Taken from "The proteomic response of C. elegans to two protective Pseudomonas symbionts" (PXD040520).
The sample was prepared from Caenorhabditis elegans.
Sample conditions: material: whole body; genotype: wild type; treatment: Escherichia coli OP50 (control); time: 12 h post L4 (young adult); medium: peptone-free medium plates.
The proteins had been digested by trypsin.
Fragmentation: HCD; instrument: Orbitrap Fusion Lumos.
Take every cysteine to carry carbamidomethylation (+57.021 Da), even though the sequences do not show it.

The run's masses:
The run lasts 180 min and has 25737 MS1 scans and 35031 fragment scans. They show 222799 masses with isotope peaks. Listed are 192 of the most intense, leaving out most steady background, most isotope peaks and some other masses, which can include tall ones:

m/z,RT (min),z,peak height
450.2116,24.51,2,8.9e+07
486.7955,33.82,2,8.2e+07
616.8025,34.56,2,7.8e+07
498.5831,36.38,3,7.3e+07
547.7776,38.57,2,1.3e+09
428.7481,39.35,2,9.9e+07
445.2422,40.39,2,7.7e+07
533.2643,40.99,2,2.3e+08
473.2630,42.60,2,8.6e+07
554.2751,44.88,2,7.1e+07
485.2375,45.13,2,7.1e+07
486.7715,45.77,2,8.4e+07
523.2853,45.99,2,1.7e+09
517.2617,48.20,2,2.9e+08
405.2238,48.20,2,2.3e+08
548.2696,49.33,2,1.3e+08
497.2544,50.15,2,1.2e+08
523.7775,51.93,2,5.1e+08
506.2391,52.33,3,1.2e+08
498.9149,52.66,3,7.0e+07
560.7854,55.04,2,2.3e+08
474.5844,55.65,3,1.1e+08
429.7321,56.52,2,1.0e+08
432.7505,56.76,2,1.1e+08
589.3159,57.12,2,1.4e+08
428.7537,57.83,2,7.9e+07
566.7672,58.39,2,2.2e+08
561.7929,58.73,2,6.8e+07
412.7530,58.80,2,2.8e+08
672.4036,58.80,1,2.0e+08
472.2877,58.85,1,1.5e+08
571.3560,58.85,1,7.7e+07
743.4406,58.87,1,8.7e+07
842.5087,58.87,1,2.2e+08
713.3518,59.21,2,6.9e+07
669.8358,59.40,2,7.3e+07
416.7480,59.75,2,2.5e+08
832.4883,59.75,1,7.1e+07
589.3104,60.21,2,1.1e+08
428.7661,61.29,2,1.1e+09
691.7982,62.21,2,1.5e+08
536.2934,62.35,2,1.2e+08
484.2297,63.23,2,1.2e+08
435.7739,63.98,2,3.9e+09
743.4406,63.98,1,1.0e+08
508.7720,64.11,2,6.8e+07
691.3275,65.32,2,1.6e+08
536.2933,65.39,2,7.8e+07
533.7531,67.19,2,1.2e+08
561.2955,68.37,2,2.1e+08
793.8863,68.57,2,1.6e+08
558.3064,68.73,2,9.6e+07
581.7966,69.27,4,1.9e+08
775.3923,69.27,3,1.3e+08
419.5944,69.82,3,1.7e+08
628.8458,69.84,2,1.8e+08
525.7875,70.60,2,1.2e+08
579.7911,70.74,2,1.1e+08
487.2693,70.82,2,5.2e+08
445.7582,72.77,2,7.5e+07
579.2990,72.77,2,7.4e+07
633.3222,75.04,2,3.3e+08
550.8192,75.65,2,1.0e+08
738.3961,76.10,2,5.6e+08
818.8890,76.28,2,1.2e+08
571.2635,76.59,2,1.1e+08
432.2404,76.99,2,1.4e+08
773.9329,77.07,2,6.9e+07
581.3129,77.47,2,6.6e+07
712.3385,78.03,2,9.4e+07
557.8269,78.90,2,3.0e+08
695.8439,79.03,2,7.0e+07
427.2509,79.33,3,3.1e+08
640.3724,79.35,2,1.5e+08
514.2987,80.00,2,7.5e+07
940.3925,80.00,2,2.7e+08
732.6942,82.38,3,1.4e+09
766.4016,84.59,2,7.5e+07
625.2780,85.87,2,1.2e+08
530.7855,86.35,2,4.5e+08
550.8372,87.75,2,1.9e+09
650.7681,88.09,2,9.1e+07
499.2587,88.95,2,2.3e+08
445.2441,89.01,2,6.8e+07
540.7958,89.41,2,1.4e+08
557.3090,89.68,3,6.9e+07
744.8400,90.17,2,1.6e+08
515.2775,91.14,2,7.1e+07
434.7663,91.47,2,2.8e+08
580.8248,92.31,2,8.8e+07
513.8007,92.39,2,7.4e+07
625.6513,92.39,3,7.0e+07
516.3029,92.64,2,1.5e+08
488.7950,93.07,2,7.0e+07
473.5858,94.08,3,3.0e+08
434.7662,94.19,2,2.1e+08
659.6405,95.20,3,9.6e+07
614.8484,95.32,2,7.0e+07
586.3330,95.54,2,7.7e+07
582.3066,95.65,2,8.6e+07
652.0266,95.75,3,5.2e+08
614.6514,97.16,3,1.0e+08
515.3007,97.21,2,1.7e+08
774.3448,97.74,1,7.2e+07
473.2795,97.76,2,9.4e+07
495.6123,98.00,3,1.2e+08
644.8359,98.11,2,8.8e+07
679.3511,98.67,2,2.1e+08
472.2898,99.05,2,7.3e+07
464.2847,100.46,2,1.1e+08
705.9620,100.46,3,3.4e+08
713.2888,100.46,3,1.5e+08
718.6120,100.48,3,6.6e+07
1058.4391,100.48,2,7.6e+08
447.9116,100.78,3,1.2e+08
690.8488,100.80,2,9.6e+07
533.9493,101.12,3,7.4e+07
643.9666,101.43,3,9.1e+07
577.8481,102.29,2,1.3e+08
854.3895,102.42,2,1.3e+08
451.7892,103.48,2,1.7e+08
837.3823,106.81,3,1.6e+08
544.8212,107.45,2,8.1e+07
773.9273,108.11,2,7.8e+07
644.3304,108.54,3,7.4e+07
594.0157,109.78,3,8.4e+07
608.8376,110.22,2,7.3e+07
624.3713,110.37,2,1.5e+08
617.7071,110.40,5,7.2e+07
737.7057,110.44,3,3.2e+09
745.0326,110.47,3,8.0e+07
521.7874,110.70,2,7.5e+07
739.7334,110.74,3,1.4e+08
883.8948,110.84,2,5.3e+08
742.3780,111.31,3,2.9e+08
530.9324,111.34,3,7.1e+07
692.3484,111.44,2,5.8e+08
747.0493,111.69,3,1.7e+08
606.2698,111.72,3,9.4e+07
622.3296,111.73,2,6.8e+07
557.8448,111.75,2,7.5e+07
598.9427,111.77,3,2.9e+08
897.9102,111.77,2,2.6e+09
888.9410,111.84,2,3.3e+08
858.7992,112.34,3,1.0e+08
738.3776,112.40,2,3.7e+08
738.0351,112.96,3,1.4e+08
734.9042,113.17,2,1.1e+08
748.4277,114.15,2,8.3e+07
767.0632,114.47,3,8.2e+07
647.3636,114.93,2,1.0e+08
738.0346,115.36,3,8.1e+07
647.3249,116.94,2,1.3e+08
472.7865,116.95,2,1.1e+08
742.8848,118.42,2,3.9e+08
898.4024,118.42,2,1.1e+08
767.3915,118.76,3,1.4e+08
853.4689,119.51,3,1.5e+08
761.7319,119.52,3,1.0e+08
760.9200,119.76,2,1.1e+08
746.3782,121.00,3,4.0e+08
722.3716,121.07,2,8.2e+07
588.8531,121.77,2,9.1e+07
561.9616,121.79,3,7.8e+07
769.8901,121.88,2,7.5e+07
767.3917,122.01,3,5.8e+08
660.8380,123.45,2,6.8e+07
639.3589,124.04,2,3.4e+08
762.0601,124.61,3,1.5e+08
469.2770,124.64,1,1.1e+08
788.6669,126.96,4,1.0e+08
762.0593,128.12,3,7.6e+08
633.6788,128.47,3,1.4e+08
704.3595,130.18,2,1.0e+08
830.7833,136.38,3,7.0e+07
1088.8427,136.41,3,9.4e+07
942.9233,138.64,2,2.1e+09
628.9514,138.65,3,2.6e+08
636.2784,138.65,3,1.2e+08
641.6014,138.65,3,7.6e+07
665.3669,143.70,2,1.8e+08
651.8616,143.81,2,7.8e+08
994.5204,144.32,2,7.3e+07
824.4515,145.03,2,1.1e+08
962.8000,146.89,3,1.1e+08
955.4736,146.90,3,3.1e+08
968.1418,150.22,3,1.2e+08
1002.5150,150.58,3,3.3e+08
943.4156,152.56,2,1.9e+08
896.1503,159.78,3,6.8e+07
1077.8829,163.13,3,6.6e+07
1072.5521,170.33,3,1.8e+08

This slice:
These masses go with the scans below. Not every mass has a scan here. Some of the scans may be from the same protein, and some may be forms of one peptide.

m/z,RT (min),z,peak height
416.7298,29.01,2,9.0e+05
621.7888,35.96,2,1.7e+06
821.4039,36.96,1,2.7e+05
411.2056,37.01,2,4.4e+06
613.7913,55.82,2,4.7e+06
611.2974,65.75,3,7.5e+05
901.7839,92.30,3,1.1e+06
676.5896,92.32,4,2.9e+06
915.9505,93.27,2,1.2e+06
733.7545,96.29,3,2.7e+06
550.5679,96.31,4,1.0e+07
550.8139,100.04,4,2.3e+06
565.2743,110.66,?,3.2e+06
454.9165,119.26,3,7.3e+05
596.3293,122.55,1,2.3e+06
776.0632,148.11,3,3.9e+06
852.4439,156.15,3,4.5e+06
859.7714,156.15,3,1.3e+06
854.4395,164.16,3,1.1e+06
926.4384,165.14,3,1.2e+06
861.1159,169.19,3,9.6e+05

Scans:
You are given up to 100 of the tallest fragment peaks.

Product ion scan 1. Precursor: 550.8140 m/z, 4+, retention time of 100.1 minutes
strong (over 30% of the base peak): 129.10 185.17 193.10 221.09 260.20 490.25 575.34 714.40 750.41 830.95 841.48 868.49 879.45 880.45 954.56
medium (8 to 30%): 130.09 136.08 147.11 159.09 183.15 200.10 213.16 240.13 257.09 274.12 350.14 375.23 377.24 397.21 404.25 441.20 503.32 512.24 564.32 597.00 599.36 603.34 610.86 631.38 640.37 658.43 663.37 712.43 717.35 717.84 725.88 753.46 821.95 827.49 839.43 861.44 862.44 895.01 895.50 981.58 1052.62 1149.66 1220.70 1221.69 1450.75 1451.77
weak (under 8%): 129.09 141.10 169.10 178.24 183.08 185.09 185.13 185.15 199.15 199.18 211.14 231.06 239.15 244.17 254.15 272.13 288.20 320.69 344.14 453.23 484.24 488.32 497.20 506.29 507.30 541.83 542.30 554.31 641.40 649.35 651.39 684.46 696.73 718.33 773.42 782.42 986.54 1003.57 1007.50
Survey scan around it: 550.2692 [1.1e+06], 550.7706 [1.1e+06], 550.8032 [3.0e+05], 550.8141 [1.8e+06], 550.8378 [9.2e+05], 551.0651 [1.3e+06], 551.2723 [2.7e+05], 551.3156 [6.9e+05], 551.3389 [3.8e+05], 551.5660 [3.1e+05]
Likeliest peptide: LVAQKPIN[Deamidated]DAPAIDLHVGSIK
Est. probability: 0.98
Fragment annotation: 147.11 is y1 | 260.20 is y2 | 404.25 is y4 | 503.32 is y5 | 640.37 is y6 | 320.69 is y6++ | 753.46 is y7 | 377.24 is y7++ | 868.49 is y8 | 981.58 is y9 | 1052.62 is y10 | 1149.66 is y11 | 575.34 is y11++ | 1220.70 is y12 | 610.86 is y12++ | 1450.75 is y14 | 725.88 is y14++ | 782.42 is y15++ | 830.95 is y16++ | 895.01 is y17++ | 597.00 is y17+++ | 663.37 is y19+++ | 213.16 is b2 | 129.10 is y1-H2O | 130.09 is y1-NH3 | 773.42 is y15-H2O++ | 821.95 is y16-H2O++ | 185.17 is a2 | 240.13 is internal APA | 344.14 is internal IN[Deamidated]D | 397.21 is internal PAID | 441.20 is internal PIN[Deamidated]D | 512.24 is internal PIN[Deamidated]DA | 895.50 is y17++ isotope

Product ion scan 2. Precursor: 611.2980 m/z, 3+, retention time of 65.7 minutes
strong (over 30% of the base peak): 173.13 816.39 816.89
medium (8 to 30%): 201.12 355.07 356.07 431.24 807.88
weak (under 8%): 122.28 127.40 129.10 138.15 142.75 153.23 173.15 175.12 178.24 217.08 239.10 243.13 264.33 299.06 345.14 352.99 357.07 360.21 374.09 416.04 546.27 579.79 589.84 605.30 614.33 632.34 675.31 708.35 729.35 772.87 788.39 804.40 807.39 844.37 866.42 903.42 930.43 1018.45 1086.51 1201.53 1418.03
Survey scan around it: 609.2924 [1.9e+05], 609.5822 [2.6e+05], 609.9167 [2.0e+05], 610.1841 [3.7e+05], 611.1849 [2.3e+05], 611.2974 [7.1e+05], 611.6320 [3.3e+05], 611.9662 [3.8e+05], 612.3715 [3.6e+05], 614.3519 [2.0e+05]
Likeliest peptide: TVSEQLRN[Deamidated]DLEDAANR
Est. probability: 0.98
Fragment annotation: 175.12 is y1 | 360.21 is y3 | 431.24 is y4 | 546.27 is y5 | 675.31 is y6 | 788.39 is y7 | 903.42 is y8 | 1018.45 is y9 | 708.35 is y12++ | 772.87 is y13++ | 816.39 is y14++ | 201.12 is b2 | 807.39 is y14-H2O++ | 807.88 is y14-NH3++ | 173.13 is a2 | 605.30 is precursor-H2O+++ | 217.08 is internal SE | 243.13 is internal LE | 345.14 is internal SEQ | 816.89 is y14++ isotope

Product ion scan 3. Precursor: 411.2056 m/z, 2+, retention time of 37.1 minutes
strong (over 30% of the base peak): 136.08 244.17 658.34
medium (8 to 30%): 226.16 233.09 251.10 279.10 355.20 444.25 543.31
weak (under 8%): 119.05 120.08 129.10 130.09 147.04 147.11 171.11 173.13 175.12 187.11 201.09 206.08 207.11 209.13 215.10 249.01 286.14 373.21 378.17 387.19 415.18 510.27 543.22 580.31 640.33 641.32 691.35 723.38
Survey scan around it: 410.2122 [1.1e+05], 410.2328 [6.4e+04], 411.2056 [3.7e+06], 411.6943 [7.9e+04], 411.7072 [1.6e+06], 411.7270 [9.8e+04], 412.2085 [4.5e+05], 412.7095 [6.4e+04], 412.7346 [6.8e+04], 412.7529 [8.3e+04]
Likeliest peptide: YDVAEPK
Est. probability: 0.99
Fragment annotation: 147.11 is y1 | 244.17 is y2 | 373.21 is y3 | 444.25 is y4 | 543.31 is y5 | 658.34 is y6 | 279.10 is b2 | 378.17 is b3 | 129.10 is y1-H2O | 130.09 is y1-NH3 | 226.16 is y2-H2O | 355.20 is y3-H2O | 640.33 is y6-H2O | 641.32 is y6-NH3 | 251.10 is a2 | 171.11 is internal VA | 187.11 is internal DV-CO | 201.09 is internal AE | 215.10 is internal DV | 286.14 is internal DVA | 415.18 is internal DVAE | 136.08 is Y immonium

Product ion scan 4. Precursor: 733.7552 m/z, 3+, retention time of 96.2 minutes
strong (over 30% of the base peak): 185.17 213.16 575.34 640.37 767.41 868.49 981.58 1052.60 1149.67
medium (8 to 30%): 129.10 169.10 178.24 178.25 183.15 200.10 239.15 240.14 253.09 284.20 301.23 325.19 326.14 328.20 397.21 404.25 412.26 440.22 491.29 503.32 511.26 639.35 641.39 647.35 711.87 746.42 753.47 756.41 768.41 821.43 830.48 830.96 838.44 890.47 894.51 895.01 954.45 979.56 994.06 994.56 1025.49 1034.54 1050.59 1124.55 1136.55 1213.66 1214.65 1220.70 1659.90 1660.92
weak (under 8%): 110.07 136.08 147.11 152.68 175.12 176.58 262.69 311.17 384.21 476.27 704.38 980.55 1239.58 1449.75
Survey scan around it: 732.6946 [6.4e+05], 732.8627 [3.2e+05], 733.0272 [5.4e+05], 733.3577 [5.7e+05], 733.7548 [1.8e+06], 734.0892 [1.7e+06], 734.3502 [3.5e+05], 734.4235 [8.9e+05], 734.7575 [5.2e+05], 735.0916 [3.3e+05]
Relative to scan 1, this peptide measures about 0.98 Da lighter. Shared peaks include scan 1's y6, y7, y8, y9, y10, y11, y11++ and y12. Shifted by that mass, divided by the ion's charge: scan 1's y14 to 1449.75, y17++ to 894.51.
Likeliest peptide: LVAQKPINDAPAIDLHVGSIK
Est. probability: 0.99
Fragment annotation: 147.11 is y1 | 404.25 is y4 | 503.32 is y5 | 640.37 is y6 | 753.47 is y7 | 868.49 is y8 | 981.58 is y9 | 491.29 is y9++ | 1052.60 is y10 | 1149.67 is y11 | 575.34 is y11++ | 1220.70 is y12 | 1449.75 is y14 | 1659.90 is y16 | 894.51 is y17++ | 994.06 is y19++ | 213.16 is b2 | 284.20 is b3 | 412.26 is b4 | 979.56 is b9 | 1050.59 is b10 | 129.10 is y1-H2O | 185.17 is a2 | 169.10 is internal AP | 200.10 is internal AQ | 240.14 is internal APA | 328.20 is internal AQK | 440.22 is internal PIND | 511.26 is internal PINDA | 647.35 is internal PAIDLH | 110.07 is H immonium | 895.01 is y17++ isotope | 994.56 is y19++ isotope | 1660.92 is y16 isotope

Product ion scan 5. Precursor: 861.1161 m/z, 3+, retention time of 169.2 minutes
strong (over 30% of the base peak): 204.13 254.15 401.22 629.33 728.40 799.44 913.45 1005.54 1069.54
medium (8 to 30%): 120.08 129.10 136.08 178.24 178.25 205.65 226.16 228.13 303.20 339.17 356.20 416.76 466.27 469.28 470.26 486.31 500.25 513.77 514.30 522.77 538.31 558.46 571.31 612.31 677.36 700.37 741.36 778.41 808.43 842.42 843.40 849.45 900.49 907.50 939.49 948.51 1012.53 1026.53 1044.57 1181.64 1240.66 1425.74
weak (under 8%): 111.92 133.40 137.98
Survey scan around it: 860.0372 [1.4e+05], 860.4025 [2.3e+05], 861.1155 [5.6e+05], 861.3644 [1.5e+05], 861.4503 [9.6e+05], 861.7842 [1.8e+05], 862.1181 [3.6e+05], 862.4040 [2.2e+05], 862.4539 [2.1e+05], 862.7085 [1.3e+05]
Likeliest peptide: [Delta:H(2)C(2)]-LNFIDVATGSLGQGLGVATGM[Oxidation]AYVGK
Est. probability: 0.90
Fragment annotation: 204.13 is y2 | 303.20 is y3 | 466.27 is y4 | 741.36 is y7 | 842.42 is y8 | 913.45 is y9 | 1012.53 is y10 | 1069.54 is y11 | 254.15 is b2 | 401.22 is b3 | 514.30 is b4 | 629.33 is b5 | 728.40 is b6 | 799.44 is b7 | 900.49 is b8 | 129.10 is y1-H2O | 677.36 is y7-CH4SO | 849.45 is y9-CH4SO | 1005.54 is y11-CH4SO | 612.31 is b5-NH3 | 939.49 is b9-H2O | 1026.53 is b10-H2O | 226.16 is a2 | 486.31 is a4 | 228.13 is internal GLG | 120.08 is F immonium | 136.08 is Y immonium

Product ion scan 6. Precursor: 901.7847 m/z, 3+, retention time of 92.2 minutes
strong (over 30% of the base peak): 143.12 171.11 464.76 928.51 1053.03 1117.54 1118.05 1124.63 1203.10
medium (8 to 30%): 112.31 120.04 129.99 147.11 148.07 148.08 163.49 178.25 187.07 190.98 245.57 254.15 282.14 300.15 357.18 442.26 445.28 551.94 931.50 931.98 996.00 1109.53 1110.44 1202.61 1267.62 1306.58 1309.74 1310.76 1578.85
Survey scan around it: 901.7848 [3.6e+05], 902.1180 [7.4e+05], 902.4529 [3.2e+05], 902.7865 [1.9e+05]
Likeliest peptide: GIEGIENEDNWHGKPVPEGTVNAIK
Est. probability: 0.90
Fragment annotation: 147.11 is y1 | 445.28 is y4 | 928.51 is y9 | 464.76 is y9++ | 1124.63 is y11 | 1309.74 is y13 | 996.00 is y18++ | 1053.03 is y19++ | 1117.54 is y20++ | 1202.61 is y22++ | 171.11 is b2 | 300.15 is b3 | 357.18 is b4 | 282.14 is b3-H2O | 143.12 is a2 | 187.07 is internal EG | 1118.05 is y20++ isotope

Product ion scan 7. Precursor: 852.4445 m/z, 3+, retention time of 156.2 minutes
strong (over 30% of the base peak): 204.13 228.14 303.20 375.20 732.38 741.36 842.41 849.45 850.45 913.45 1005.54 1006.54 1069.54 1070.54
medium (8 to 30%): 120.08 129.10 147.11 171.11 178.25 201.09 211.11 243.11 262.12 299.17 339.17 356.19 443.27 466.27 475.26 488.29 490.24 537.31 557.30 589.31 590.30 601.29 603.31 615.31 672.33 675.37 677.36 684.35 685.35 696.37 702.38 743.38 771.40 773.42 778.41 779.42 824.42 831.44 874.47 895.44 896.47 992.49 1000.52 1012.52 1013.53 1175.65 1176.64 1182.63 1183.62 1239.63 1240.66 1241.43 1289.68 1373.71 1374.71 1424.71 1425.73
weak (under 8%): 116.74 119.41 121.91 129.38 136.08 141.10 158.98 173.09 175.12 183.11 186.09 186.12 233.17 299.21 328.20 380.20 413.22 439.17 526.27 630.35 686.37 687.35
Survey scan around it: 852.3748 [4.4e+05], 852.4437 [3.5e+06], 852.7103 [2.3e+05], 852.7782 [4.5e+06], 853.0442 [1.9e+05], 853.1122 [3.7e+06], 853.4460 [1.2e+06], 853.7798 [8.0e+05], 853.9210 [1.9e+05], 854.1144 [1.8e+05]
Compared with scan 5, this peptide measures about 26.01 Da lighter. Recurring here: that scan's y2, y3, y4, y7, y8, y9, y10 and y11. Shifted by that mass: that scan's b2 to 228.14, b3 to 375.20, b4 to 488.29, b5 to 603.31, b6 to 702.38.
Likeliest peptide: LNFIDVATGSLGQGLGVATGM[Oxidation]AYVGK
Est. probability: 0.99
Fragment annotation: 147.11 is y1 | 204.13 is y2 | 303.20 is y3 | 466.27 is y4 | 537.31 is y5 | 684.35 is y6 | 741.36 is y7 | 842.41 is y8 | 913.45 is y9 | 1012.52 is y10 | 1069.54 is y11 | 1182.63 is y12 | 228.14 is b2 | 375.20 is b3 | 488.29 is b4 | 603.31 is b5 | 702.38 is b6 | 773.42 is b7 | 874.47 is b8 | 1373.71 is b14 | 129.10 is y1-H2O | 186.12 is y2-H2O | 677.36 is y7-CH4SO | 778.41 is y8-CH4SO | 849.45 is y9-CH4SO | 895.44 is y9-H2O | 1005.54 is y11-CH4SO | 526.27 is y11-H2O++ | 1175.65 is y13-CH4SO | 211.11 is b2-NH3 | 685.35 is b6-NH3 | 1000.52 is b10-H2O | 171.11 is internal VA | 173.09 is internal AT | 186.09 is internal GQ | 243.11 is internal GQG | 262.12 is internal NF | 299.17 is internal LGQ | 356.19 is internal LGQG | 439.17 is internal GM[Oxidation]AY | 475.26 is internal FIDV | 120.08 is F immonium | 136.08 is Y immonium | 850.45 is y9-CH4SO isotope | 1006.54 is y11-CH4SO isotope | 1013.53 is y10 isotope | 1070.54 is y11 isotope | 1374.71 is b14 isotope

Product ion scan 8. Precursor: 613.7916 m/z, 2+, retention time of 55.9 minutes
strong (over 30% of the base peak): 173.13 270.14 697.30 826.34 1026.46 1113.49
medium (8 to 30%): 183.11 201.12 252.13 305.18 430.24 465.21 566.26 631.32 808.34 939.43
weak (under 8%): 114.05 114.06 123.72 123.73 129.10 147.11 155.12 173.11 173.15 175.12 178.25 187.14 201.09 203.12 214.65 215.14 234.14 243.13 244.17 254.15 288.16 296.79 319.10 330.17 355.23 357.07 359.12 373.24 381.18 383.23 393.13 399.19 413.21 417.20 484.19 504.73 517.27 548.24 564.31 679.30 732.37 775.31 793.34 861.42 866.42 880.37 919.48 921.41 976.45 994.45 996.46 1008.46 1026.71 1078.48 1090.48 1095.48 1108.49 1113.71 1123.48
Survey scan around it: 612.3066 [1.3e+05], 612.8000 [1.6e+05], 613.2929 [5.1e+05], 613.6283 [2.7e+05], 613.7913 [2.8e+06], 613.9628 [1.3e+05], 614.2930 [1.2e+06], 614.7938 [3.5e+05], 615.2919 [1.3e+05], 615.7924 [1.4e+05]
Likeliest peptide: ISSIEMTCASK
Est. probability: 0.99
Fragment annotation: 147.11 is y1 | 234.14 is y2 | 305.18 is y3 | 465.21 is y4 | 566.26 is y5 | 697.30 is y6 | 826.34 is y7 | 939.43 is y8 | 1026.46 is y9 | 1113.49 is y10 | 201.12 is b2 | 288.16 is b3 | 129.10 is y1-H2O | 808.34 is y7-H2O | 921.41 is y8-H2O | 1008.46 is y9-H2O | 504.73 is y9-H2O++ | 1095.48 is y10-H2O | 183.11 is b2-H2O | 270.14 is b3-H2O | 383.23 is b4-H2O | 173.13 is a2 | 215.14 is internal IE-CO | 243.13 is internal IE | 330.17 is internal SIE | 393.13 is internal MTC | 417.20 is internal SSIE

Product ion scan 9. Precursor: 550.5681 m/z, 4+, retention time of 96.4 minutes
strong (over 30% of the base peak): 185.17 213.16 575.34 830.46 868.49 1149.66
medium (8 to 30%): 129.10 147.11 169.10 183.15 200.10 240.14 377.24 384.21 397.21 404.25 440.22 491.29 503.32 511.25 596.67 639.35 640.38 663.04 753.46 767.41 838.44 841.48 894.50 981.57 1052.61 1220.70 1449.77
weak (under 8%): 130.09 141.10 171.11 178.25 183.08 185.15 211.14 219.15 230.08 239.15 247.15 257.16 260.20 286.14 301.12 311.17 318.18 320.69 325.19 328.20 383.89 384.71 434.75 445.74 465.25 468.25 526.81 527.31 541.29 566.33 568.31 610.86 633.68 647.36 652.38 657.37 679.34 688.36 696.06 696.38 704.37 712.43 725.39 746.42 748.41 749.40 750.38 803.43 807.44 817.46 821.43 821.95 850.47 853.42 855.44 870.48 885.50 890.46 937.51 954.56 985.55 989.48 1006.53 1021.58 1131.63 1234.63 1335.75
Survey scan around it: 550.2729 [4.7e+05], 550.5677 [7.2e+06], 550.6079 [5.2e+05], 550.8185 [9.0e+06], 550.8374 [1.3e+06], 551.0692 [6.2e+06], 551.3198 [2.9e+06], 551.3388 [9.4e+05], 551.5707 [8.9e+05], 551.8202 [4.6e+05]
Same neutral mass as scan 4, in a different charge state and at about the same time. Recurring here: that scan's y9, y9++, y10, y11, y11++, y12, y14 and y17++.
Likeliest peptide: LVAQKPINDAPAIDLHVGSIK
Est. probability: 0.99
Fragment annotation: 147.11 is y1 | 260.20 is y2 | 404.25 is y4 | 503.32 is y5 | 640.38 is y6 | 320.69 is y6++ | 753.46 is y7 | 377.24 is y7++ | 868.49 is y8 | 434.75 is y8++ | 981.57 is y9 | 491.29 is y9++ | 1052.61 is y10 | 526.81 is y10++ | 1149.66 is y11 | 575.34 is y11++ | 383.89 is y11+++ | 1220.70 is y12 | 610.86 is y12++ | 1335.75 is y13 | 1449.77 is y14 | 725.39 is y14++ | 830.46 is y16++ | 894.50 is y17++ | 596.67 is y17+++ | 663.04 is y19+++ | 696.06 is y20+++ | 213.16 is b2 | 647.36 is b19+++ | 129.10 is y1-H2O | 130.09 is y1-NH3 | 850.47 is y8-H2O | 566.33 is y11-H2O++ | 821.95 is y16-NH3++ | 885.50 is y17-H2O++ | 985.55 is y19-NH3++ | 185.17 is a2 | 141.10 is internal AP-CO | 169.10 is internal AP | 171.11 is internal VA | 183.15 is internal PI-CO | 200.10 is internal AQ | 211.14 is internal PI | 230.08 is internal ND | 240.14 is internal APA | 257.16 is internal QK | 301.12 is internal NDA | 325.19 is internal PIN | 328.20 is internal AQK | 397.21 is internal PAID | 440.22 is internal PIND | 465.25 is internal DLHV | 511.25 is internal PINDA

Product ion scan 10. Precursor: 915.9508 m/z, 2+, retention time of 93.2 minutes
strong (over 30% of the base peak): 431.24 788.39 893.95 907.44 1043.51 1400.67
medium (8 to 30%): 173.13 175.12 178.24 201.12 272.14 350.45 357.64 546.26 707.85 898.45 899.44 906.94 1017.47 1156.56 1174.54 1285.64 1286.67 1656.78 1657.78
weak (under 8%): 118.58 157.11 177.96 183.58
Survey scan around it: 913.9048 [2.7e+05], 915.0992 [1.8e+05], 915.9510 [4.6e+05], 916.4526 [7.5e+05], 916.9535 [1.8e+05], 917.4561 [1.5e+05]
Against scan 2, the neutral mass is about 0.99 Da lighter. Shared peaks include that scan's b2, y1, y4, y5 and y7. Shifted by that mass, divided by the ion's charge: scan 2's y9 to 1017.47, y12++ to 707.85.
Likeliest peptide: TVSEQLRNDLEDAANR
Est. probability: 0.99
Fragment annotation: 175.12 is y1 | 431.24 is y4 | 546.26 is y5 | 788.39 is y7 | 1017.47 is y9 | 1286.67 is y11 | 707.85 is y12++ | 201.12 is b2 | 1043.51 is b9 | 1285.64 is b11 | 1400.67 is b12 | 1656.78 is b15 | 157.11 is y1-H2O | 272.14 is y2-NH3 | 173.13 is a2 | 906.94 is precursor-H2O++ | 907.44 is precursor-NH3++ | 1657.78 is b15 isotope

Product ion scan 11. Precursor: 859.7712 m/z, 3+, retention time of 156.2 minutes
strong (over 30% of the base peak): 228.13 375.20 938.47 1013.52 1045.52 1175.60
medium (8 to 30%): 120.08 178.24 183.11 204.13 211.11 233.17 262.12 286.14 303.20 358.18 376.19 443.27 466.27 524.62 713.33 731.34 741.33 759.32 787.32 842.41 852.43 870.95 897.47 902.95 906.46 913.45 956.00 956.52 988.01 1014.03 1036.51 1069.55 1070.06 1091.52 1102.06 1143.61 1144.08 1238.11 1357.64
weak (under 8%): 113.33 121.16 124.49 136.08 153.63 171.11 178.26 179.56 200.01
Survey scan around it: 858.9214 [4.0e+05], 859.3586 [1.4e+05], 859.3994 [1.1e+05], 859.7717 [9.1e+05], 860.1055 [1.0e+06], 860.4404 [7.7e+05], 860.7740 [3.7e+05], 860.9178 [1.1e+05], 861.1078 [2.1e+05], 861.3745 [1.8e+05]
Likeliest peptide: none found

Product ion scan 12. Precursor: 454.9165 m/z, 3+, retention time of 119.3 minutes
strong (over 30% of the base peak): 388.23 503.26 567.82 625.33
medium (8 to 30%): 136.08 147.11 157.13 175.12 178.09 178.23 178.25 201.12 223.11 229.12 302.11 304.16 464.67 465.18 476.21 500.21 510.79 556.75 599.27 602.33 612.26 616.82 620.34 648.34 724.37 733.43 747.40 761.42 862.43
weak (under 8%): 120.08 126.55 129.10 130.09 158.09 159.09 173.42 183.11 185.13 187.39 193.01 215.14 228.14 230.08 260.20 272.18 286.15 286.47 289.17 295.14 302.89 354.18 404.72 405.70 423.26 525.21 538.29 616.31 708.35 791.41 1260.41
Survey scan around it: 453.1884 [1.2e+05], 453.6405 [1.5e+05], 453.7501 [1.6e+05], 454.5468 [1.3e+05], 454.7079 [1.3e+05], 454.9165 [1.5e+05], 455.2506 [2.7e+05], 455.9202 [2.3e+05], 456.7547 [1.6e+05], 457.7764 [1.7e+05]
Likeliest peptide: unknown

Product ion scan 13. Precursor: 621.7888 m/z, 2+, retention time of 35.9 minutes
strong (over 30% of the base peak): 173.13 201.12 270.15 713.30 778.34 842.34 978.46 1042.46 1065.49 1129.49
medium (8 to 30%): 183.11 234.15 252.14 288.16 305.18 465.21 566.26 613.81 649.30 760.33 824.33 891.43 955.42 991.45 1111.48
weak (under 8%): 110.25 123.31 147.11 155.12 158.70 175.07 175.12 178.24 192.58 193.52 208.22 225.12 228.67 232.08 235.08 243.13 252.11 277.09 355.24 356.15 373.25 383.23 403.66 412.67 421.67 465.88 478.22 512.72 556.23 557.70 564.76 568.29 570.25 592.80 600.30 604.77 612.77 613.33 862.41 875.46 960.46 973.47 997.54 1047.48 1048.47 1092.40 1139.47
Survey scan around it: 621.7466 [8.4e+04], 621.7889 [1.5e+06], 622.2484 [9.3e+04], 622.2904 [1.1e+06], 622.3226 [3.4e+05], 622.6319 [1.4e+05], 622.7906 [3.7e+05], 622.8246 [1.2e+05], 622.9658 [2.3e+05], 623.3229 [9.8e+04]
Compared with scan 8, the neutral mass is about 15.99 Da heavier. Recurring here: that scan's b2, b3, y1, y2, y3, y4 and y5. Moved by the same mass: that scan's y6 to 713.30, y7 to 842.34, y8 to 955.42, y9 to 1042.46, y10 to 1129.49.
Likeliest peptide: ISSIEM[Oxidation]TCASK
Est. probability: 0.99
Fragment annotation: 147.11 is y1 | 234.15 is y2 | 305.18 is y3 | 465.21 is y4 | 566.26 is y5 | 713.30 is y6 | 842.34 is y7 | 421.67 is y7++ | 955.42 is y8 | 478.22 is y8++ | 1042.46 is y9 | 1129.49 is y10 | 201.12 is b2 | 288.16 is b3 | 649.30 is y6-CH4SO | 778.34 is y7-CH4SO | 824.33 is y7-H2O | 412.67 is y7-H2O++ | 891.43 is y8-CH4SO | 978.46 is y9-CH4SO | 512.72 is y9-H2O++ | 1065.49 is y10-CH4SO | 1111.48 is y10-H2O | 183.11 is b2-H2O | 270.15 is b3-H2O | 383.23 is b4-H2O | 173.13 is a2 | 175.07 is internal SS | 225.12 is internal IE-H2O | 232.08 is internal CA | 243.13 is internal IE | 277.09 is internal EM[Oxidation]

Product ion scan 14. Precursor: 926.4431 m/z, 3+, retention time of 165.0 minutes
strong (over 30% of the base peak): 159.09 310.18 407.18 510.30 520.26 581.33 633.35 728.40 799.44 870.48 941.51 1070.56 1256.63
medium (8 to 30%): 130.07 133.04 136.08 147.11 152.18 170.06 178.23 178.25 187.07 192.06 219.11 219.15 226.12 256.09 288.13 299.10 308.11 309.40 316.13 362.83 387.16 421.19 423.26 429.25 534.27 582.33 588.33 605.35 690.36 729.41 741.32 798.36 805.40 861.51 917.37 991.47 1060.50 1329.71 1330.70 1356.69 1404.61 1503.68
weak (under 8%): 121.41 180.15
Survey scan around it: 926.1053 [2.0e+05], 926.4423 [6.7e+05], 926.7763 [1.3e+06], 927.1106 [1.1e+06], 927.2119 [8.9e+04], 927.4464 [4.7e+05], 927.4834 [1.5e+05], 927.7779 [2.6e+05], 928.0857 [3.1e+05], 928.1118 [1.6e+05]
Likeliest peptide: VFCLLGDGESAEGSVWEAAAFASIYK
Est. probability: 0.99
Fragment annotation: 147.11 is y1 | 310.18 is y2 | 423.26 is y3 | 510.30 is y4 | 581.33 is y5 | 728.40 is y6 | 799.44 is y7 | 870.48 is y8 | 941.51 is y9 | 1070.56 is y10 | 1256.63 is y11 | 407.18 is b3 | 520.26 is b4 | 633.35 is b5 | 690.36 is b6 | 805.40 is b7 | 991.47 is b9 | 1404.61 is b14-H2O | 1503.68 is b15-H2O | 219.15 is a2 | 605.35 is a5 | 187.07 is internal GE | 219.11 is internal AF | 288.13 is internal WE-CO | 308.11 is internal FC | 316.13 is internal WE | 421.19 is internal FCL | 534.27 is internal FCLL | 133.04 is C(cam) immonium | 136.08 is Y immonium | 159.09 is W immonium

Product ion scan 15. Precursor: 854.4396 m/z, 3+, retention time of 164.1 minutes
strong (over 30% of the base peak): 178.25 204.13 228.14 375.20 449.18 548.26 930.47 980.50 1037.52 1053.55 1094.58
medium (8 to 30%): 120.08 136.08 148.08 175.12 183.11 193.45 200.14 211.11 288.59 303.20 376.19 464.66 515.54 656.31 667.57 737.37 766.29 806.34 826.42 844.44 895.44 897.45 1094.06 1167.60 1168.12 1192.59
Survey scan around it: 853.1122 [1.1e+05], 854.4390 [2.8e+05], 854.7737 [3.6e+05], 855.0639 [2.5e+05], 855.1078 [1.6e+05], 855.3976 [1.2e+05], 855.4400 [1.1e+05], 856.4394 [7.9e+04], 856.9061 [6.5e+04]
Likeliest peptide: unassigned

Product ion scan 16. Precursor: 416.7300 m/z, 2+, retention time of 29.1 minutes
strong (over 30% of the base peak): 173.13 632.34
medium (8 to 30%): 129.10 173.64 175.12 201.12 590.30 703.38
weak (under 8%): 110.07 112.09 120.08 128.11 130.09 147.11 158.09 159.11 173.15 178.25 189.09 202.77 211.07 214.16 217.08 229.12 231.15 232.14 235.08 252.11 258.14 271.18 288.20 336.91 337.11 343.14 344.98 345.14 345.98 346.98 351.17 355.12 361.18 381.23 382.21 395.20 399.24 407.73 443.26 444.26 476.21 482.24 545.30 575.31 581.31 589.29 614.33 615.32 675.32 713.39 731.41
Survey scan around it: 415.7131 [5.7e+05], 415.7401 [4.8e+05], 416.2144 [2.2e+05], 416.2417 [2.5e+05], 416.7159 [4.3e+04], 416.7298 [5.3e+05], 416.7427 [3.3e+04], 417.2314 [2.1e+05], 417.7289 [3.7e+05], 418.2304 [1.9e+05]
Likeliest peptide: TVSEQLR
Est. probability: 0.80
Fragment annotation: 175.12 is y1 | 288.20 is y2 | 545.30 is y4 | 632.34 is y5 | 731.41 is y6 | 201.12 is b2 | 158.09 is y1-NH3 | 271.18 is y2-NH3 | 614.33 is y5-H2O | 173.13 is a2 | 407.73 is precursor-H2O++ | 189.09 is internal SE-CO | 217.08 is internal SE | 345.14 is internal SEQ | 112.09 is R-NH3 immonium

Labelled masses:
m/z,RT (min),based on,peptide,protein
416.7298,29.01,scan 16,TVSEQLR (uncertain),"tkt-1, if the peptide is right"
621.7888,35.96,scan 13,ISSIEM[Oxidation]TCASK,tkt-1
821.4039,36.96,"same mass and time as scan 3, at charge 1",YDVAEPK,tkt-1
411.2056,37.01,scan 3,YDVAEPK,tkt-1
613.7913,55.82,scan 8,ISSIEMTCASK,tkt-1
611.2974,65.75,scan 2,TVSEQLRN[Deamidated]DLEDAANR,tkt-1
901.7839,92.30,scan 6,GIEGIENEDNWHGKPVPEGTVNAIK,tkt-1
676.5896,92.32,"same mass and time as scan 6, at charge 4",GIEGIENEDNWHGKPVPEGTVNAIK,tkt-1
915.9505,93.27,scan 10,TVSEQLRNDLEDAANR,tkt-1
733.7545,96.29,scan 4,LVAQKPINDAPAIDLHVGSIK,tkt-1
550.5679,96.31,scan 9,LVAQKPINDAPAIDLHVGSIK,tkt-1
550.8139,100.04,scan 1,LVAQKPIN[Deamidated]DAPAIDLHVGSIK,tkt-1
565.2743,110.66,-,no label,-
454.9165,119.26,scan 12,no label,-
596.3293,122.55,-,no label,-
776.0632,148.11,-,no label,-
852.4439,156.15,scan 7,LNFIDVATGSLGQGLGVATGM[Oxidation]AYVGK,tkt-1
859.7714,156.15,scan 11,no label,-
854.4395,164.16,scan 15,no label,-
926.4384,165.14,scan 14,VFCLLGDGESAEGSVWEAAAFASIYK,tkt-1
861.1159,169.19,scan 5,[Delta:H(2)C(2)]-LNFIDVATGSLGQGLGVATGM[Oxidation]AYVGK,tkt-1

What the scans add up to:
- Scans 1, 2, 3, 4, 5, 6, 7, 8, 9, 10, 13 and 14: 7 peptides of transketolase (tkt-1, O17759). These scans cover residues 2-17, 20-30, 54-60, 111-136, 145-170, 246-270 and 281-301 of its 618 residues. Scan 16 may belong here too.